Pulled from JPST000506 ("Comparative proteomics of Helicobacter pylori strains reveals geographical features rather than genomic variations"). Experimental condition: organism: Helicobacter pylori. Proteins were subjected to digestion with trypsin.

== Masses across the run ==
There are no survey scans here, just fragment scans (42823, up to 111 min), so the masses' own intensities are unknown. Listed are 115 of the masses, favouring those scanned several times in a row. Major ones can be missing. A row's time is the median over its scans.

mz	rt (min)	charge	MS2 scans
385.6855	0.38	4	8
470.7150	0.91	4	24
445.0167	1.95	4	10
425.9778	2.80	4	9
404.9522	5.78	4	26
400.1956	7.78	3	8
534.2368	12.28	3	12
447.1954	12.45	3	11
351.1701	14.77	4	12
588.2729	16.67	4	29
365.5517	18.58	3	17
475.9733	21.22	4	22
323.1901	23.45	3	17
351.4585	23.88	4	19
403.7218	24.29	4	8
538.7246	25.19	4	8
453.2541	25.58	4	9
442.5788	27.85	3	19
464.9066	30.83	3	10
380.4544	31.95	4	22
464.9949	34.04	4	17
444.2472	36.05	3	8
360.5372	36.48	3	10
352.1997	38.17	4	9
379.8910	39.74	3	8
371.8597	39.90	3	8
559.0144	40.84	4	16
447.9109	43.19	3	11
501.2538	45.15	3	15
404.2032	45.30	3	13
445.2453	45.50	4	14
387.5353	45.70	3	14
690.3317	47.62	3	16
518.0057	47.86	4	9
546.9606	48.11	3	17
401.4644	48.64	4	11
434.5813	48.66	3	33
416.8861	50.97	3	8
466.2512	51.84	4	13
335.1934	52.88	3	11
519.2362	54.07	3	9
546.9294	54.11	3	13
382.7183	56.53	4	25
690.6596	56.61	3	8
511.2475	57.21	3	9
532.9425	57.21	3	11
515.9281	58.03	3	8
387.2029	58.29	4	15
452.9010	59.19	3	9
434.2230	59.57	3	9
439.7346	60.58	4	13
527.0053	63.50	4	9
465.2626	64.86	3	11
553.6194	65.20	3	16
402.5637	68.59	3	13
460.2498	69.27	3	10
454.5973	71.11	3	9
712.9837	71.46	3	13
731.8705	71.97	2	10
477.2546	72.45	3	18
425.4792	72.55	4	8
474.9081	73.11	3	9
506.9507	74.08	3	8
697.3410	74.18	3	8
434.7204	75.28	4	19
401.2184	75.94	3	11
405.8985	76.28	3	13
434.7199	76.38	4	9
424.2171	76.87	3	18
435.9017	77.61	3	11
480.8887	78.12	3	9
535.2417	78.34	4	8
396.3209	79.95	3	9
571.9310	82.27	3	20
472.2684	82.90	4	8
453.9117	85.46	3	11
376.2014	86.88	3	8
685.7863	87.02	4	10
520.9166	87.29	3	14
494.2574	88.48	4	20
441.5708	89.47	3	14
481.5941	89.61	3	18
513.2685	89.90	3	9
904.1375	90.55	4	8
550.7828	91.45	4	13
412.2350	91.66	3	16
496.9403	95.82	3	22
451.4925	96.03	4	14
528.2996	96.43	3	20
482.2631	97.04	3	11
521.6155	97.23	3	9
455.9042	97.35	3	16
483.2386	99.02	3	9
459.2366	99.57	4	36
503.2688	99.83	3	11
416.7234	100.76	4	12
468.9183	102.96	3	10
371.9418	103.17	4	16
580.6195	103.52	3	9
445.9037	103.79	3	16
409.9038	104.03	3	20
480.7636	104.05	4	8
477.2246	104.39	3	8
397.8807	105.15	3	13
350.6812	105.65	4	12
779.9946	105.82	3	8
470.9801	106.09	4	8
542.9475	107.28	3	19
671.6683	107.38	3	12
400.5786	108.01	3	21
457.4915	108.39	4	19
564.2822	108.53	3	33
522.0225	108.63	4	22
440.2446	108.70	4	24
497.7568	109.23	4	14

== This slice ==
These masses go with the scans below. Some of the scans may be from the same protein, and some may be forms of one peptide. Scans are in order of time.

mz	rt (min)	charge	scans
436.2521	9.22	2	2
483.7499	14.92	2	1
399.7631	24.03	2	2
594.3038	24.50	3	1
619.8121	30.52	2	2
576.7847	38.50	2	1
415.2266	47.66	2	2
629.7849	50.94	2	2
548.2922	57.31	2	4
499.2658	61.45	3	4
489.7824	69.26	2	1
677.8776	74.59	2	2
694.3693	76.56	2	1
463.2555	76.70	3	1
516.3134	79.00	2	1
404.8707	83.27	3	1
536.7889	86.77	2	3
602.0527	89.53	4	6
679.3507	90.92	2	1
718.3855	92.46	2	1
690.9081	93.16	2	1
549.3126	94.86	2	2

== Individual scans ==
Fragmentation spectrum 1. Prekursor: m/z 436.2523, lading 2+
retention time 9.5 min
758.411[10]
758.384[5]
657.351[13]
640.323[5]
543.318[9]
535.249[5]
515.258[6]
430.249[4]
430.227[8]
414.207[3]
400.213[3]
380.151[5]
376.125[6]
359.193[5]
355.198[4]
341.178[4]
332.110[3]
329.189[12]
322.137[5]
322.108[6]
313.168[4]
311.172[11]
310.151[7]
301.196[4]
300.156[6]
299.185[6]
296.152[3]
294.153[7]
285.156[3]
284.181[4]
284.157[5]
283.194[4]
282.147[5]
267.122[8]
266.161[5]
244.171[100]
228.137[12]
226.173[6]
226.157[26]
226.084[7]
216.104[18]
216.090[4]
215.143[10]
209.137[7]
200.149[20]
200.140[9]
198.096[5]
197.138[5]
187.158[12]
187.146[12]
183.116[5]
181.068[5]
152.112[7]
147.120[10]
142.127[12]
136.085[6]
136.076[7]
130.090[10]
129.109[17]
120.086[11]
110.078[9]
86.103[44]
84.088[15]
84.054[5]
Best candidate: LTNIADPK (fairly confident)
Protein: Outer membrane protein (EGM89_02955, A0AB74KRL0)
Fragment ions: 187.146 a2; 215.143 b2; 226.157 y2-H2O; 311.172 b3-H2O; 341.178 y3-H2O; 359.193 y3; 430.227 y4; 543.318 y5; 640.323 y6-NH3; 657.351 y6; 758.411 y7

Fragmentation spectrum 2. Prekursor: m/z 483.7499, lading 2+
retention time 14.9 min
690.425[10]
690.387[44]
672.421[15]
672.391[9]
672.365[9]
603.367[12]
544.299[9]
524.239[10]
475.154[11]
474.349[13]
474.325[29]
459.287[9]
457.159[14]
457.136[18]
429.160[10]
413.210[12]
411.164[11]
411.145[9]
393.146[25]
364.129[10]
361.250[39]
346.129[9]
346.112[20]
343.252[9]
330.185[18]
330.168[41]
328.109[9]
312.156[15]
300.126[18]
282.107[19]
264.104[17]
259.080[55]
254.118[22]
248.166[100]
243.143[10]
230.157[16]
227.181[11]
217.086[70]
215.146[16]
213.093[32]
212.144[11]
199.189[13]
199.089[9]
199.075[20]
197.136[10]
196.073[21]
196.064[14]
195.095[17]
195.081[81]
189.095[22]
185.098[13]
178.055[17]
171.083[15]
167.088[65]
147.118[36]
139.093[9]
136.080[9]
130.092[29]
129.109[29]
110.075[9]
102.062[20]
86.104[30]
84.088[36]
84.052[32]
Best candidate: EM[Oxidation]SELLTK (fairly confident)
Protein: Tetratricopeptide repeat protein (B0X64_03380, A0A2A6UWK5)
Fragment ions: 346.112 b3-H2O; 361.250 y3; 429.160 b4-CH4SO; 474.325 y4; 475.154 b4-H2O; 603.367 y5; 672.391 y6-H2O

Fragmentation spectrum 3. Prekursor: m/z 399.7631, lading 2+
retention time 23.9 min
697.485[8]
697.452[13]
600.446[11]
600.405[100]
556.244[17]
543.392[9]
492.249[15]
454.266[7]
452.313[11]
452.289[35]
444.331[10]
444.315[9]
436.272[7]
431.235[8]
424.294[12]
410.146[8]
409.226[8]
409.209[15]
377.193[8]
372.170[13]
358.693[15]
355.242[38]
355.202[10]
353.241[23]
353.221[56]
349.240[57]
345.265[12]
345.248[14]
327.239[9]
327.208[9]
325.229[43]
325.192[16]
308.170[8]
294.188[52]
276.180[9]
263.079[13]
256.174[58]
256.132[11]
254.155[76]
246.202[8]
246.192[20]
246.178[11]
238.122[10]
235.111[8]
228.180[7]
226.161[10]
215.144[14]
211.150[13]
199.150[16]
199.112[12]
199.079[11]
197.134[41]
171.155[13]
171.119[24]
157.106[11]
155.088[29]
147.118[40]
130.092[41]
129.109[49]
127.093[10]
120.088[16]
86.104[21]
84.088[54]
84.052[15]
Best candidate: TPGVVVVK (confident)
Protein: Lipoprotein (EGM89_02120, A0AB74KNG1)
Fragment ions: 238.122 b3-H2O; 246.178 y2; 256.132 b3; 327.239 y3-H2O; 345.248 y3; 349.240 y7++; 355.202 b4; 444.315 y4; 454.266 b5; 543.392 y5; 600.405 y6; 697.452 y7

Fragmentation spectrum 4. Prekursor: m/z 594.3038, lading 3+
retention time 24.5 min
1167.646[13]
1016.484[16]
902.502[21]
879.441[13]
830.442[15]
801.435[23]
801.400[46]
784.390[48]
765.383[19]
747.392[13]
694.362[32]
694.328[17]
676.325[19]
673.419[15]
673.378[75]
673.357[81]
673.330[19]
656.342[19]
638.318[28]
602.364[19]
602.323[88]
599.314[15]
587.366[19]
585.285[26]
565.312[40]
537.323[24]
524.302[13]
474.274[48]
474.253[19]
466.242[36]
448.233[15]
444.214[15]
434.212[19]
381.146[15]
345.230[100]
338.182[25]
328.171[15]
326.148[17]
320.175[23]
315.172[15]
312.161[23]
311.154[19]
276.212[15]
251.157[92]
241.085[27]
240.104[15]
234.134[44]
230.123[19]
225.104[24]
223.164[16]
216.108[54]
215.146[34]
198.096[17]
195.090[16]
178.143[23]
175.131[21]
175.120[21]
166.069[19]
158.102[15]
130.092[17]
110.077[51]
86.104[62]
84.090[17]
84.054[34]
Best candidate: IHSQVEANTQAQEGLR (confident)
Protein: Tetratricopeptide repeat protein (B0X64_03380, A0A2A6UWK5)
Fragment ions: 175.120 y1; 320.175 b3-H2O; 338.182 b3; 345.230 y3; 444.214 int(SQVE); 448.233 b4-H2O; 466.242 b4; 474.274 y4; 565.312 b5; 602.323 y5; 656.342 y6-NH3; 673.357 y6; 694.362 b6; 747.392 b7-H2O; 765.383 b7; 784.390 y7-NH3; 801.435 y7; 879.441 b8

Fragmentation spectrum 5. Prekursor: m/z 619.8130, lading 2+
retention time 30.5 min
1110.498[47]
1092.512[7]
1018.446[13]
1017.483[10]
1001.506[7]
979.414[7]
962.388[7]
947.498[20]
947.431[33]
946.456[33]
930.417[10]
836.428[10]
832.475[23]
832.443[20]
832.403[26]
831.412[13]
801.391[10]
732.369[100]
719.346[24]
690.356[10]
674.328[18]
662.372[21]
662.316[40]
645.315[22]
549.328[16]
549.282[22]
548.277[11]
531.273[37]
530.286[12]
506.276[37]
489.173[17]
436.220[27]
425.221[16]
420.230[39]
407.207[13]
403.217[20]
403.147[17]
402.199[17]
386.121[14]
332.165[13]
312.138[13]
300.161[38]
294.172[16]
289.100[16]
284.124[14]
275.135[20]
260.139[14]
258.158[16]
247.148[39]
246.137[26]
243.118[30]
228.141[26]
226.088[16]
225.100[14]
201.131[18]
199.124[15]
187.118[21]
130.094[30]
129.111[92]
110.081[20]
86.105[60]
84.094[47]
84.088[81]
Best candidate: KYDGINQC[Carbamidomethyl]LK (fairly confident)
Protein: Lipoprotein (HG562_06865, A0AAE7TRS9)
Fragment ions: 275.135 b2-NH3; 420.230 y3; 548.277 y4; 645.315 y5-NH3; 662.316 y5; 674.328 b6-NH3; 801.391 b7-H2O; 832.443 y7; 930.417 y8-NH3; 962.388 b8-NH3; 979.414 b8; 1092.512 b9; 1110.498 y9

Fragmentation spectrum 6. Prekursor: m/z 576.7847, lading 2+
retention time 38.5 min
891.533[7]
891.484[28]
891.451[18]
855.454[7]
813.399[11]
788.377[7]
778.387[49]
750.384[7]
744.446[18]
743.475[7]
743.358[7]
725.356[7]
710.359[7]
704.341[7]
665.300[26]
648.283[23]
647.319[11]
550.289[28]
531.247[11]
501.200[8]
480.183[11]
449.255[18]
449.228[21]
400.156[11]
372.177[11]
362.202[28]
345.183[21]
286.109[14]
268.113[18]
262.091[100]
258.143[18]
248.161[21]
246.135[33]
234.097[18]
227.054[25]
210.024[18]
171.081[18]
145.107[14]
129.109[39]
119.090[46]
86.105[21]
Best candidate: TC[Carbamidomethyl]LLDTSNTK (confident)
Protein: Lipoprotein (HG562_06865, A0AAE7TRS9)
Fragment ions: 248.161 y2; 345.183 y3-NH3; 362.202 y3; 449.228 y4; 550.289 y5; 648.283 y6-NH3; 665.300 y6; 704.341 b6; 778.387 y7; 891.484 y8

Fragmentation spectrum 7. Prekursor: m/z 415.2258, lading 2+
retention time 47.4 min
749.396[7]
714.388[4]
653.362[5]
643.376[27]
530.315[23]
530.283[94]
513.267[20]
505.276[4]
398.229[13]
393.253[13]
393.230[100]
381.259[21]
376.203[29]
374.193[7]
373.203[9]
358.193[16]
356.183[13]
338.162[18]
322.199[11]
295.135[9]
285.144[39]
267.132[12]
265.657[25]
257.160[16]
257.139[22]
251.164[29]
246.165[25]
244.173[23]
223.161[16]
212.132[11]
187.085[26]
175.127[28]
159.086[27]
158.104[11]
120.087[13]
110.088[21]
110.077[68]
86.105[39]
Best candidate: DALHFAR (fairly confident)
Protein: a variant or close relative of Pyridoxine 5'-phosphate synthase (pdxJ, A0A6F8EW83)
Fragment ions: 376.203 y3-NH3; 393.230 y3; 513.267 y4-NH3; 530.283 y4; 643.376 y5

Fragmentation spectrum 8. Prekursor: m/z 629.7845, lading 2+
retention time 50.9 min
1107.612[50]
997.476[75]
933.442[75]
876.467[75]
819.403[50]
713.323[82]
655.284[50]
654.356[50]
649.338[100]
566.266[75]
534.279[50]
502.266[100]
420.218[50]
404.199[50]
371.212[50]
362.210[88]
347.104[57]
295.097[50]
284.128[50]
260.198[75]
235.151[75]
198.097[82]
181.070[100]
Best candidate: NM[Oxidation]GGGIFGM[Oxidation]GSAK (fairly confident)
Protein: ATP-dependent zinc metalloprotease FtsH (ftsH, P71408)
Fragment ions: 362.210 y4; 566.266 y6; 713.323 y7; 997.476 y11

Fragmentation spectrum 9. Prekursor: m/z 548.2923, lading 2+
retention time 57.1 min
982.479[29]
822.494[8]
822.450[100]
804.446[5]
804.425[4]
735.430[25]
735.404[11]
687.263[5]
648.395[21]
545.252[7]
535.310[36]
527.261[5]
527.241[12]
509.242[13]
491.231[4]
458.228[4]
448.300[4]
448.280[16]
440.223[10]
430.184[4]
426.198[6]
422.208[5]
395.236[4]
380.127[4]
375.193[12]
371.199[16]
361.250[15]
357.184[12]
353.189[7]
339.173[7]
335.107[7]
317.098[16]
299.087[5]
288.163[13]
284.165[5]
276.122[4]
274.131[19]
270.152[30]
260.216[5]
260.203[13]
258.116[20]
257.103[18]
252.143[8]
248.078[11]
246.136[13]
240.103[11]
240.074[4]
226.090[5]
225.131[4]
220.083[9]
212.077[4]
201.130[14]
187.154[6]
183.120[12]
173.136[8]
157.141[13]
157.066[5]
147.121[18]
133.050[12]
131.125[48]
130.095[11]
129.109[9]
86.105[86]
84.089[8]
Best candidate: LC[Carbamidomethyl]SSLSSTIK (confident)
Protein: Beta sliding clamp (dnaN, O25242)
Fragment ions: 276.122 int(SST); 361.250 y3; 448.280 y4; 535.310 y5; 648.395 y6; 735.430 y7; 804.446 y8-H2O; 822.450 y8; 982.479 y9

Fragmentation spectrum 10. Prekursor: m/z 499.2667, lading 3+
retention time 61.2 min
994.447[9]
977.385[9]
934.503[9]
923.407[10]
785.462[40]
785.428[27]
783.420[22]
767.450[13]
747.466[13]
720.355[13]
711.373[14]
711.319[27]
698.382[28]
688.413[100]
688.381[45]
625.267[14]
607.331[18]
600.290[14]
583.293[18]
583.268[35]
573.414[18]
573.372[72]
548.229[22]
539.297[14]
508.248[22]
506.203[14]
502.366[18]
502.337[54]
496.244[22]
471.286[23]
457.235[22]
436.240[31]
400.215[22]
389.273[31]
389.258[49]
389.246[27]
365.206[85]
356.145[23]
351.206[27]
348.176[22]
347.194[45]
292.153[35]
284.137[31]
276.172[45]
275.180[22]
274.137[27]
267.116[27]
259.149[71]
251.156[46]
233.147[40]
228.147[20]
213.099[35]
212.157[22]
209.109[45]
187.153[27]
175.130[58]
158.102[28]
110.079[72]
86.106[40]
Best candidate: NIHAM[Oxidation]QPDAIITR (tentative); else NIHSMQPDAIITR (doubtful)
The evidence is split between these peptides.
Protein: Aspartate carbamoyltransferase (pyrB, A0ABD7CBD4), if the peptide is right
Fragment ions, taking the likeliest candidate: 276.172 y2; 389.246 y3; 502.337 y4; 573.372 y5; 583.268 b5; 711.319 b6; 767.450 y7-H2O; 785.462 y7; 923.407 b8; 994.447 b9

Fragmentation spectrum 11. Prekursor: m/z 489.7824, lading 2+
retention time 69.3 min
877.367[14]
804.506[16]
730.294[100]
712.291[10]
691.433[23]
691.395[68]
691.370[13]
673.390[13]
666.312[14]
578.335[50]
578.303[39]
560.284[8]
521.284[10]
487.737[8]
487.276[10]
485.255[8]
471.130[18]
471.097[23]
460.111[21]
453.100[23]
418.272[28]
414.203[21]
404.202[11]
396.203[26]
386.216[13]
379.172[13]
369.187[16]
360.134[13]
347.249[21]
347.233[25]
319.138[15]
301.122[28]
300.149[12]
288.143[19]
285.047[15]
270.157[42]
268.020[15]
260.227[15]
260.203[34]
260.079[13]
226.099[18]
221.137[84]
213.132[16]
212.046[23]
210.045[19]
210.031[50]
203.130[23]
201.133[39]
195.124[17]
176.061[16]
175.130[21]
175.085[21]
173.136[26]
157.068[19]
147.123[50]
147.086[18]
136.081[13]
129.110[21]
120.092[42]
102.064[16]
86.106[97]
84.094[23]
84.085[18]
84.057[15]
Best candidate: SSILGSSSLK (fairly confident)
Protein: YifB family Mg chelatase-like AAA ATPase (F7218_04555, A0A7K1P0C2)
Fragment ions: 347.233 y3; 521.284 y5; 578.303 y6; 673.390 y7-H2O; 691.395 y7

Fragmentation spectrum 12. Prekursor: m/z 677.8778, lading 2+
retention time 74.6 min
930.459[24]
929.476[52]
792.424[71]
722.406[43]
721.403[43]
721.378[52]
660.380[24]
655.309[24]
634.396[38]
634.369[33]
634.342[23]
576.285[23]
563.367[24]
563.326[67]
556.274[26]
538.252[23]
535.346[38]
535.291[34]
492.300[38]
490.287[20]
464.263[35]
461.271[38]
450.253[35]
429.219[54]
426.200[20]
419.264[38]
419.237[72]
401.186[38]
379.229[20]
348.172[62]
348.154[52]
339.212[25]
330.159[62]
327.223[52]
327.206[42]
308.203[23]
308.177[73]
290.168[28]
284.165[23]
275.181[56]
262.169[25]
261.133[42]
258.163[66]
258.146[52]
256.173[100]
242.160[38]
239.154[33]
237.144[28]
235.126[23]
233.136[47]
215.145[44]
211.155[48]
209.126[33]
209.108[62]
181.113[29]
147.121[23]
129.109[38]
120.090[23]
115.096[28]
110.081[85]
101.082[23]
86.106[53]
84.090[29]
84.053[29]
Best candidate: AALAVHAPYSVQK (fairly confident)
Protein: Metal-dependent hydrolase (F7218_00820, A0A7K1NYB4)
Fragment ions: 258.146 y2-NH3; 327.206 b4; 461.271 y4; 563.326 b6; 634.369 b7; 721.378 y6; 792.424 y7; 929.476 y8

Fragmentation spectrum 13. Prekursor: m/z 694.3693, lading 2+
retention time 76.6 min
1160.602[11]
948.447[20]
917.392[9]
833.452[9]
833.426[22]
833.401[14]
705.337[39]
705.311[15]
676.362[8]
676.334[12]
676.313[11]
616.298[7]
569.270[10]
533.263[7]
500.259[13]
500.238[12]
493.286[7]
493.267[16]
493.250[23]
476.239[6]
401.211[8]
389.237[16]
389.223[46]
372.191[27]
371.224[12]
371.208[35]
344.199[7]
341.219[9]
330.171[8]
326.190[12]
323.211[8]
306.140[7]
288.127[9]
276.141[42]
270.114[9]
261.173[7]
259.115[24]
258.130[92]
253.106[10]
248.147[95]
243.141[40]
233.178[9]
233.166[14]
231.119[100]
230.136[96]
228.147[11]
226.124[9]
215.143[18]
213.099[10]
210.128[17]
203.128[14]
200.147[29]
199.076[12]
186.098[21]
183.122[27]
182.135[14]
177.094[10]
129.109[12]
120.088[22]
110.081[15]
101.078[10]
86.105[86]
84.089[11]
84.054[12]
Best candidate: QVLVDKPDFNGR (fairly confident)
Protein: ATP-dependent zinc metalloprotease FtsH (ftsH, P71408)
Fragment ions: 323.211 b3-H2O; 341.219 b3; 493.250 y4; 705.337 y6; 833.426 y7; 948.447 y8; 1160.602 y10

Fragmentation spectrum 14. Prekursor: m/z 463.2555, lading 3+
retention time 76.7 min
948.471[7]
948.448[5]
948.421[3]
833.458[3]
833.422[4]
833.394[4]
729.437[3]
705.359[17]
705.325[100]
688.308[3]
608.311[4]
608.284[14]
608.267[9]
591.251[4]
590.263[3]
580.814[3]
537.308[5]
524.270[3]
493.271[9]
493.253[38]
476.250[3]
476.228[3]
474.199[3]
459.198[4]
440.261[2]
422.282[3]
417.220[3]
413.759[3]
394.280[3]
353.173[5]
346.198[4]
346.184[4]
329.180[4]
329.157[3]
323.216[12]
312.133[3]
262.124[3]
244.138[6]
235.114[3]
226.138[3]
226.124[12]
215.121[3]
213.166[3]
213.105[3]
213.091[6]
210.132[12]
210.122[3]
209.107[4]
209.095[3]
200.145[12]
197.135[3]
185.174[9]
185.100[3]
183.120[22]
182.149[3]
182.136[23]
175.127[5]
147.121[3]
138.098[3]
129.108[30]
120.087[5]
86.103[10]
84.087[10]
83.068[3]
Same neutral mass as scan 13, in a different charge state and at about the same time. Recurring here: that scan's y4, y6, y7 and y8.
Best candidate: QVLVDKPDFNGR (confident)
Protein: ATP-dependent zinc metalloprotease FtsH (ftsH, P71408)
Fragment ions: 210.122 b2-H2O; 329.157 y3-NH3; 346.184 y3; 353.173 y6++; 417.220 y7++; 422.282 b4-H2O; 474.199 int(PDFN); 476.228 y4-NH3; 493.253 y4; 524.270 y9++; 537.308 b5-H2O; 580.814 y10++; 590.263 y5-H2O; 591.251 y5-NH3; 608.284 y5; 688.308 y6-NH3; 705.325 y6; 833.422 y7; 948.448 y8

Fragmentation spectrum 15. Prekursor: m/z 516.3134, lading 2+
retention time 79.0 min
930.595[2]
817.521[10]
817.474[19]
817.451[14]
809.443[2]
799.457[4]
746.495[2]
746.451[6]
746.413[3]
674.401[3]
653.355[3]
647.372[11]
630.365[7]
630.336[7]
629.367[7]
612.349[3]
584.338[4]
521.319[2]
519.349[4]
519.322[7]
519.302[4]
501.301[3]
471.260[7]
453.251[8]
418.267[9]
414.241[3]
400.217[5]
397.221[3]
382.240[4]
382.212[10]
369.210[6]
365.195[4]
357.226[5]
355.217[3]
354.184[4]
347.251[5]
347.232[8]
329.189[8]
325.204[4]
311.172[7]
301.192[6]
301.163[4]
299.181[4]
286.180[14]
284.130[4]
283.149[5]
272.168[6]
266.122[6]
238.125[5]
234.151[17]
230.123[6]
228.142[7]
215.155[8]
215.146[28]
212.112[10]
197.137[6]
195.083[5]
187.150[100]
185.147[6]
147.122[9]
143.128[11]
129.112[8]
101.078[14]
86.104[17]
Best candidate: TLAVQTALSK (confident)
Protein: DNA-binding protein HU (EGW01_05650, A0A2T6W2C3)
Fragment ions: 234.151 y2; 286.180 b3; 347.232 y3; 418.267 y4; 501.301 y5-H2O; 519.322 y5; 629.367 y6-H2O; 630.336 y6-NH3; 647.372 y6; 746.451 y7; 799.457 y8-H2O; 817.474 y8

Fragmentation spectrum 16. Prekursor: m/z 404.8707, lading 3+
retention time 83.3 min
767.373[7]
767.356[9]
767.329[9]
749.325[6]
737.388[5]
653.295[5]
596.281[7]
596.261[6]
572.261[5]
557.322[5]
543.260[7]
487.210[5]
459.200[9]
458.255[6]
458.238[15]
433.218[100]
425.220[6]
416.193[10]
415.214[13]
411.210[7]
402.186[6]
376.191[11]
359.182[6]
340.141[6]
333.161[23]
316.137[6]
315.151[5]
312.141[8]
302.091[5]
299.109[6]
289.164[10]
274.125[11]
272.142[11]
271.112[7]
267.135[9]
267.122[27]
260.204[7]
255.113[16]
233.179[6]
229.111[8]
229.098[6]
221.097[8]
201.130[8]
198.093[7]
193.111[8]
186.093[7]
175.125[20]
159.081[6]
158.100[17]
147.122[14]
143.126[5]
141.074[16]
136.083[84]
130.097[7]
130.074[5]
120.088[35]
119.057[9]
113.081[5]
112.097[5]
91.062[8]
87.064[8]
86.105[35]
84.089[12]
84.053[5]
Best candidate: NAFLGGGYGSNR (confident)
Protein: a variant or close relative of ATP-dependent zinc metalloprotease FtsH (ftsH, P71408)
Fragment ions: 272.142 y2-NH3; 289.164 y2; 315.151 b3-H2O; 316.137 b3-NH3; 333.161 b3; 376.191 y3; 415.214 y4-H2O; 416.193 y4-NH3; 433.218 y4; 543.260 b6-NH3; 596.281 y5; 653.295 y6; 749.325 y8-H2O; 767.356 y8

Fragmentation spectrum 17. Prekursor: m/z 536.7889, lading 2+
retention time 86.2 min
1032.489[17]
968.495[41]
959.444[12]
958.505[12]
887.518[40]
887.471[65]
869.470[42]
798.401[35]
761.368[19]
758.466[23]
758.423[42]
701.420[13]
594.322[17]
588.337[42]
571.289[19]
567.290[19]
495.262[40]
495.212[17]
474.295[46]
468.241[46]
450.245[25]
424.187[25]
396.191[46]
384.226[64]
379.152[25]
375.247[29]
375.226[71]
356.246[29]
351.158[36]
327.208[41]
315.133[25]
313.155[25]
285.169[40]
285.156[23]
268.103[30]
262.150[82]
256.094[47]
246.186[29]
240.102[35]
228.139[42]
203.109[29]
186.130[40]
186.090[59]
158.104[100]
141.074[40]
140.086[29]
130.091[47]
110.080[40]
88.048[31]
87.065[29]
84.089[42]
Best candidate: NAEGLNVLDK (confident)
Protein: a variant or close relative of Peptidyl-prolyl cis-trans isomerase (ppiA, O25982)
Fragment ions: 186.090 b2; 285.156 int(GLN); 315.133 b3; 375.226 y3; 384.226 int(GLNV); 474.295 y4; 588.337 y5; 701.420 y6; 869.470 y8-H2O; 887.471 y8; 958.505 y9

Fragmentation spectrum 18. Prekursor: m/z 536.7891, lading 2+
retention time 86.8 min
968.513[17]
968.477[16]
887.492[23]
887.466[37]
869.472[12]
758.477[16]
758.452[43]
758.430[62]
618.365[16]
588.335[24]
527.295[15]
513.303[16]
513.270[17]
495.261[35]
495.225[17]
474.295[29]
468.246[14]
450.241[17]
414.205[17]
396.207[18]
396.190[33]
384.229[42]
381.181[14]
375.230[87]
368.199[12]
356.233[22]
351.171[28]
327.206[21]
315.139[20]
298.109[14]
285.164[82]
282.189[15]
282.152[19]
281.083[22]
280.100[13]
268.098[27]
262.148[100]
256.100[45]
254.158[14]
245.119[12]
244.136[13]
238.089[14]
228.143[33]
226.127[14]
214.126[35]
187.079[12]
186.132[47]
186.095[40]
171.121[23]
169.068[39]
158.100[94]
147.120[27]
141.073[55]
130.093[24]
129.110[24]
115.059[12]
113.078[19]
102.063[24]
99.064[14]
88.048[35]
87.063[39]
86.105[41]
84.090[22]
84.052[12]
The same precursor as scan 17. The peaks in common include that scan's b3, y3, y4 and y5.
Best candidate: NAEGLNVLDK (fairly confident)
Protein: a variant or close relative of Peptidyl-prolyl cis-trans isomerase (ppiA, O25982)
Fragment ions: 244.136 y2-H2O; 245.119 y2-NH3; 298.109 b3-NH3; 315.139 b3; 375.230 y3; 474.295 y4; 588.335 y5; 758.452 y7; 869.472 y8-H2O; 887.492 y8

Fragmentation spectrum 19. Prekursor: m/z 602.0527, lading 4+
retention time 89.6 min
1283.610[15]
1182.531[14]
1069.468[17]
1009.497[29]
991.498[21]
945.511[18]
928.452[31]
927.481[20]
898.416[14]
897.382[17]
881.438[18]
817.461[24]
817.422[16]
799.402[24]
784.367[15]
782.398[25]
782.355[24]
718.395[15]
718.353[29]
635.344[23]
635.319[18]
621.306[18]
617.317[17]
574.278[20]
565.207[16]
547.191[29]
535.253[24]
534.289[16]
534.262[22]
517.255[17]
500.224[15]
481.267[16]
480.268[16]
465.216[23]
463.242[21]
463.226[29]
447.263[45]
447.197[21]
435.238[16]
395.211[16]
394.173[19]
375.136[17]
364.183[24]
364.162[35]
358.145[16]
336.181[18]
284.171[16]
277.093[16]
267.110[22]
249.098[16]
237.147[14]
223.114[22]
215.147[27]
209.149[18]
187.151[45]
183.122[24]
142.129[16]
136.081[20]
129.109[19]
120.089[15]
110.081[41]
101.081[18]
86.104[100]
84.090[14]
Best candidate: ITPEHVASYNNGIQVM[Oxidation]TSTQAK (fairly confident)
Protein: Lipoprotein (EGM89_02120, A0AB74KNG1)
Fragment ions: 447.263 y4; 517.255 y5-NH3; 534.289 y5; 617.317 y6-H2O; 635.344 y6; 817.422 b8-H2O; 881.438 y8; 991.498 y9-H2O; 1009.497 y9; 1283.610 b12

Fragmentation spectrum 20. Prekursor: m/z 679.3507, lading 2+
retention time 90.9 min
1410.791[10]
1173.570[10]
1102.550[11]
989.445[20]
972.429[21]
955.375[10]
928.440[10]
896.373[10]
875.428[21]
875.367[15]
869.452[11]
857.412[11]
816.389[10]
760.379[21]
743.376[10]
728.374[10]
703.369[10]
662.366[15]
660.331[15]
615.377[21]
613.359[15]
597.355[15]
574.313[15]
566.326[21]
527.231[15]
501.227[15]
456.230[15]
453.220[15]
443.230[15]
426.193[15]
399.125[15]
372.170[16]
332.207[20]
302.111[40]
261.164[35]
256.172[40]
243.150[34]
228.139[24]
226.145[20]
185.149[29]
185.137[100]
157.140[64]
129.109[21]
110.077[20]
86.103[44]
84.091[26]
Best candidate: ALALNN[Deamidated]GEIEANK (leaning); else ALALN[Deamidated]NGEIEANK (doubtful)
The doubt is over which residue is modified.
Protein: a variant or close relative of Metal-dependent hydrolase (F7218_00820, A0A7K1NYB4)
Fragment ions, taking the likeliest candidate: 443.230 y4-H2O; 574.313 y5; 703.369 y6; 760.379 y7; 857.412 y8-H2O; 972.429 y9-NH3; 989.445 y9; 1102.550 y10; 1173.570 y11

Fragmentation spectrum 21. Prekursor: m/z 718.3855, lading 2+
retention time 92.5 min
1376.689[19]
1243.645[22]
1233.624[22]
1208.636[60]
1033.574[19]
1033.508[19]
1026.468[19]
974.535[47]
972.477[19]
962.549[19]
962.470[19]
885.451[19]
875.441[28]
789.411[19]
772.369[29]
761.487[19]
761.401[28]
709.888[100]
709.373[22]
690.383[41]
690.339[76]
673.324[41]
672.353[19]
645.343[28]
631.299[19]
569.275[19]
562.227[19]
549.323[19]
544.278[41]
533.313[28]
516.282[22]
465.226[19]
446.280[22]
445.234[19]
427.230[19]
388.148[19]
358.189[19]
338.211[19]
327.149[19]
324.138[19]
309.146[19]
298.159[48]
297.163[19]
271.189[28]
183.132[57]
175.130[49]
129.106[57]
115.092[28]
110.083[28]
Best candidate: RASFVEVNSASLR (fairly confident)
Protein: Alanine racemase (alr, A0AB74KK68)
Fragment ions: 297.163 b3-H2O; 298.159 b3-NH3; 446.280 y4; 516.282 y5-NH3; 533.313 y5; 544.278 b5-NH3; 672.353 b6-H2O; 673.324 b6-NH3; 709.373 prec-H2O++; 709.888 prec-NH3++; 789.411 b7; 875.441 y8; 885.451 b8-H2O; 972.477 b9-H2O; 974.535 y9; 1208.636 y11; 1243.645 b12-H2O

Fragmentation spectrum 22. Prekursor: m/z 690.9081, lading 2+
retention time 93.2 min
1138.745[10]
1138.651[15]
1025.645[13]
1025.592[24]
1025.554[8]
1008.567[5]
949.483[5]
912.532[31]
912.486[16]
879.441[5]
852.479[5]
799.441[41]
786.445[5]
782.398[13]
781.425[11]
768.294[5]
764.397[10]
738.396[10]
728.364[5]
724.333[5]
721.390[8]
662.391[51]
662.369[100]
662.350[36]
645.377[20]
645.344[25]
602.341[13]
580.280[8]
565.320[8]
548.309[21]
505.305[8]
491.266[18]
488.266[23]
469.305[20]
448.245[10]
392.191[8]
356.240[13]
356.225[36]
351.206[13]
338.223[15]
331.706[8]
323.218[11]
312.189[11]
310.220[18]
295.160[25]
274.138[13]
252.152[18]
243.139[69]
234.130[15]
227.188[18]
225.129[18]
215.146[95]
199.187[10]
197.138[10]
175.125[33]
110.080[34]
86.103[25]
Best candidate: EIIILHPGPVHR (confident)
Protein: Aspartate carbamoyltransferase (pyrB, A0ABD7CBD4)
Fragment ions: 225.129 b2-H2O; 243.139 b2; 351.206 int(PGPV); 356.225 b3; 448.245 y8-NH3++; 469.305 b4; 488.266 int(PGPVH); 491.266 y4-NH3; 548.309 y5-NH3; 565.320 y5; 645.344 y6-NH3; 662.369 y6; 782.398 y7-NH3; 799.441 y7; 912.532 y8; 1008.567 y9-NH3; 1025.592 y9

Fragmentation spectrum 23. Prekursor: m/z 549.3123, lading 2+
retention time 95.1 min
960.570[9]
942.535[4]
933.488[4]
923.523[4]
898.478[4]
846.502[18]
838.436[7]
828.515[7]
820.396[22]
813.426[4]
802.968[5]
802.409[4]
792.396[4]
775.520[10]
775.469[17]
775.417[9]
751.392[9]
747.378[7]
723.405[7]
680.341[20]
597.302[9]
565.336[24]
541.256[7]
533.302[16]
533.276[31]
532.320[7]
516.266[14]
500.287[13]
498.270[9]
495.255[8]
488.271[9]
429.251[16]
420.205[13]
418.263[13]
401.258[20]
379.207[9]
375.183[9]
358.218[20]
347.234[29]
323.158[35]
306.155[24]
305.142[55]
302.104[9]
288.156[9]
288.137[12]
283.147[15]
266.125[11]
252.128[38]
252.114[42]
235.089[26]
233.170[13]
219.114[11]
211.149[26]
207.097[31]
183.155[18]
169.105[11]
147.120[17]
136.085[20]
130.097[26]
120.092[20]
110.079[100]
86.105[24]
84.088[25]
Best candidate: HNAPIFASLK (confident)
Protein: Aspartate carbamoyltransferase (pyrB, A0ABD7CBD4)
Fragment ions: 305.142 b3-H2O; 347.234 y3; 418.263 y4; 420.205 b4; 429.251 int(APIF); 516.266 b5-NH3; 533.276 b5; 565.336 y5; 680.341 b6; 751.392 b7; 775.469 y7; 820.396 b8-H2O; 838.436 b8; 846.502 y8; 933.488 b9-H2O; 942.535 y9-H2O; 960.570 y9

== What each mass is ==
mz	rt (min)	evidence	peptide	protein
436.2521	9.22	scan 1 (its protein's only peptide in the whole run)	LTNIADPK	Outer membrane protein (A0AB74KRL0) (rests on one peptide)
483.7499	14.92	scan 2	EM[Oxidation]SELLTK	Tetratricopeptide repeat protein (A0A2A6UWK5)
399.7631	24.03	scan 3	TPGVVVVK	Lipoprotein (A0AB74KNG1)
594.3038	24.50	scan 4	IHSQVEANTQAQEGLR	Tetratricopeptide repeat protein (A0A2A6UWK5)
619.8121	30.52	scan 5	KYDGINQC[Carbamidomethyl]LK	Lipoprotein (A0AAE7TRS9)
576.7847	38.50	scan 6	TC[Carbamidomethyl]LLDTSNTK	Lipoprotein (A0AAE7TRS9)
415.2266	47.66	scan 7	DALHFAR	a variant or close relative of pdxJ
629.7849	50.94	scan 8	NM[Oxidation]GGGIFGM[Oxidation]GSAK	ftsH
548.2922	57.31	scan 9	LC[Carbamidomethyl]SSLSSTIK	dnaN
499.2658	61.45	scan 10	NIHAM[Oxidation]QPDAIITR (uncertain)	pyrB, if the peptide is right
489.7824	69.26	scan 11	SSILGSSSLK	YifB family Mg chelatase-like AAA ATPase (A0A7K1P0C2)
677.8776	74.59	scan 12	AALAVHAPYSVQK	Metal-dependent hydrolase (A0A7K1NYB4)
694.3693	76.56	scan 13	QVLVDKPDFNGR	ftsH
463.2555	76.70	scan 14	QVLVDKPDFNGR	ftsH
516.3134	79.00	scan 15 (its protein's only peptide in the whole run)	TLAVQTALSK	DNA-binding protein HU (A0A2T6W2C3) (rests on one peptide)
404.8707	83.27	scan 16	NAFLGGGYGSNR	a variant or close relative of ftsH
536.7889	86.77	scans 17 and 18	NAEGLNVLDK	a variant or close relative of ppiA
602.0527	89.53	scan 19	ITPEHVASYNNGIQVM[Oxidation]TSTQAK	Lipoprotein (A0AB74KNG1)
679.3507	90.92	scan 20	ALALNN[Deamidated]GEIEANK (site uncertain)	a variant or close relative of Metal-dependent hydrolase (A0A7K1NYB4)
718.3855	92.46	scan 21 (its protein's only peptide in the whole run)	RASFVEVNSASLR	alr (rests on one peptide)
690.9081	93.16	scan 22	EIIILHPGPVHR	pyrB
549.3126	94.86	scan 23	HNAPIFASLK	pyrB

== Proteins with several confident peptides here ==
- Scans 2 and 4: 2 peptides of Tetratricopeptide repeat protein (B0X64_03380, A0A2A6UWK5). These scans cover residues 50-65 and 133-140 of its 331 residues.
- Scans 3 and 19: 2 peptides of Lipoprotein (EGM89_02120, A0AB74KNG1). These scans cover residues 21-42 and 213-220 of its 237 residues.
- Scans 5 and 6: 2 peptides of Lipoprotein (HG562_06865, A0AAE7TRS9). These scans cover residues 58-67 and 350-359 of its 394 residues.
- Scans 8, 13, 14 and 16: 3 peptides of ATP-dependent zinc metalloprotease FtsH (ftsH, P71408) or of its close relatives.
- Scans 12 and 20: 2 peptides of Metal-dependent hydrolase (F7218_00820, A0A7K1NYB4) or of its close relatives.
- Scans 22 and 23: 2 peptides of Aspartate carbamoyltransferase (pyrB, A0ABD7CBD4). These scans cover residues 229-238 and 259-270 of its 307 residues. Scan 10 may belong here too.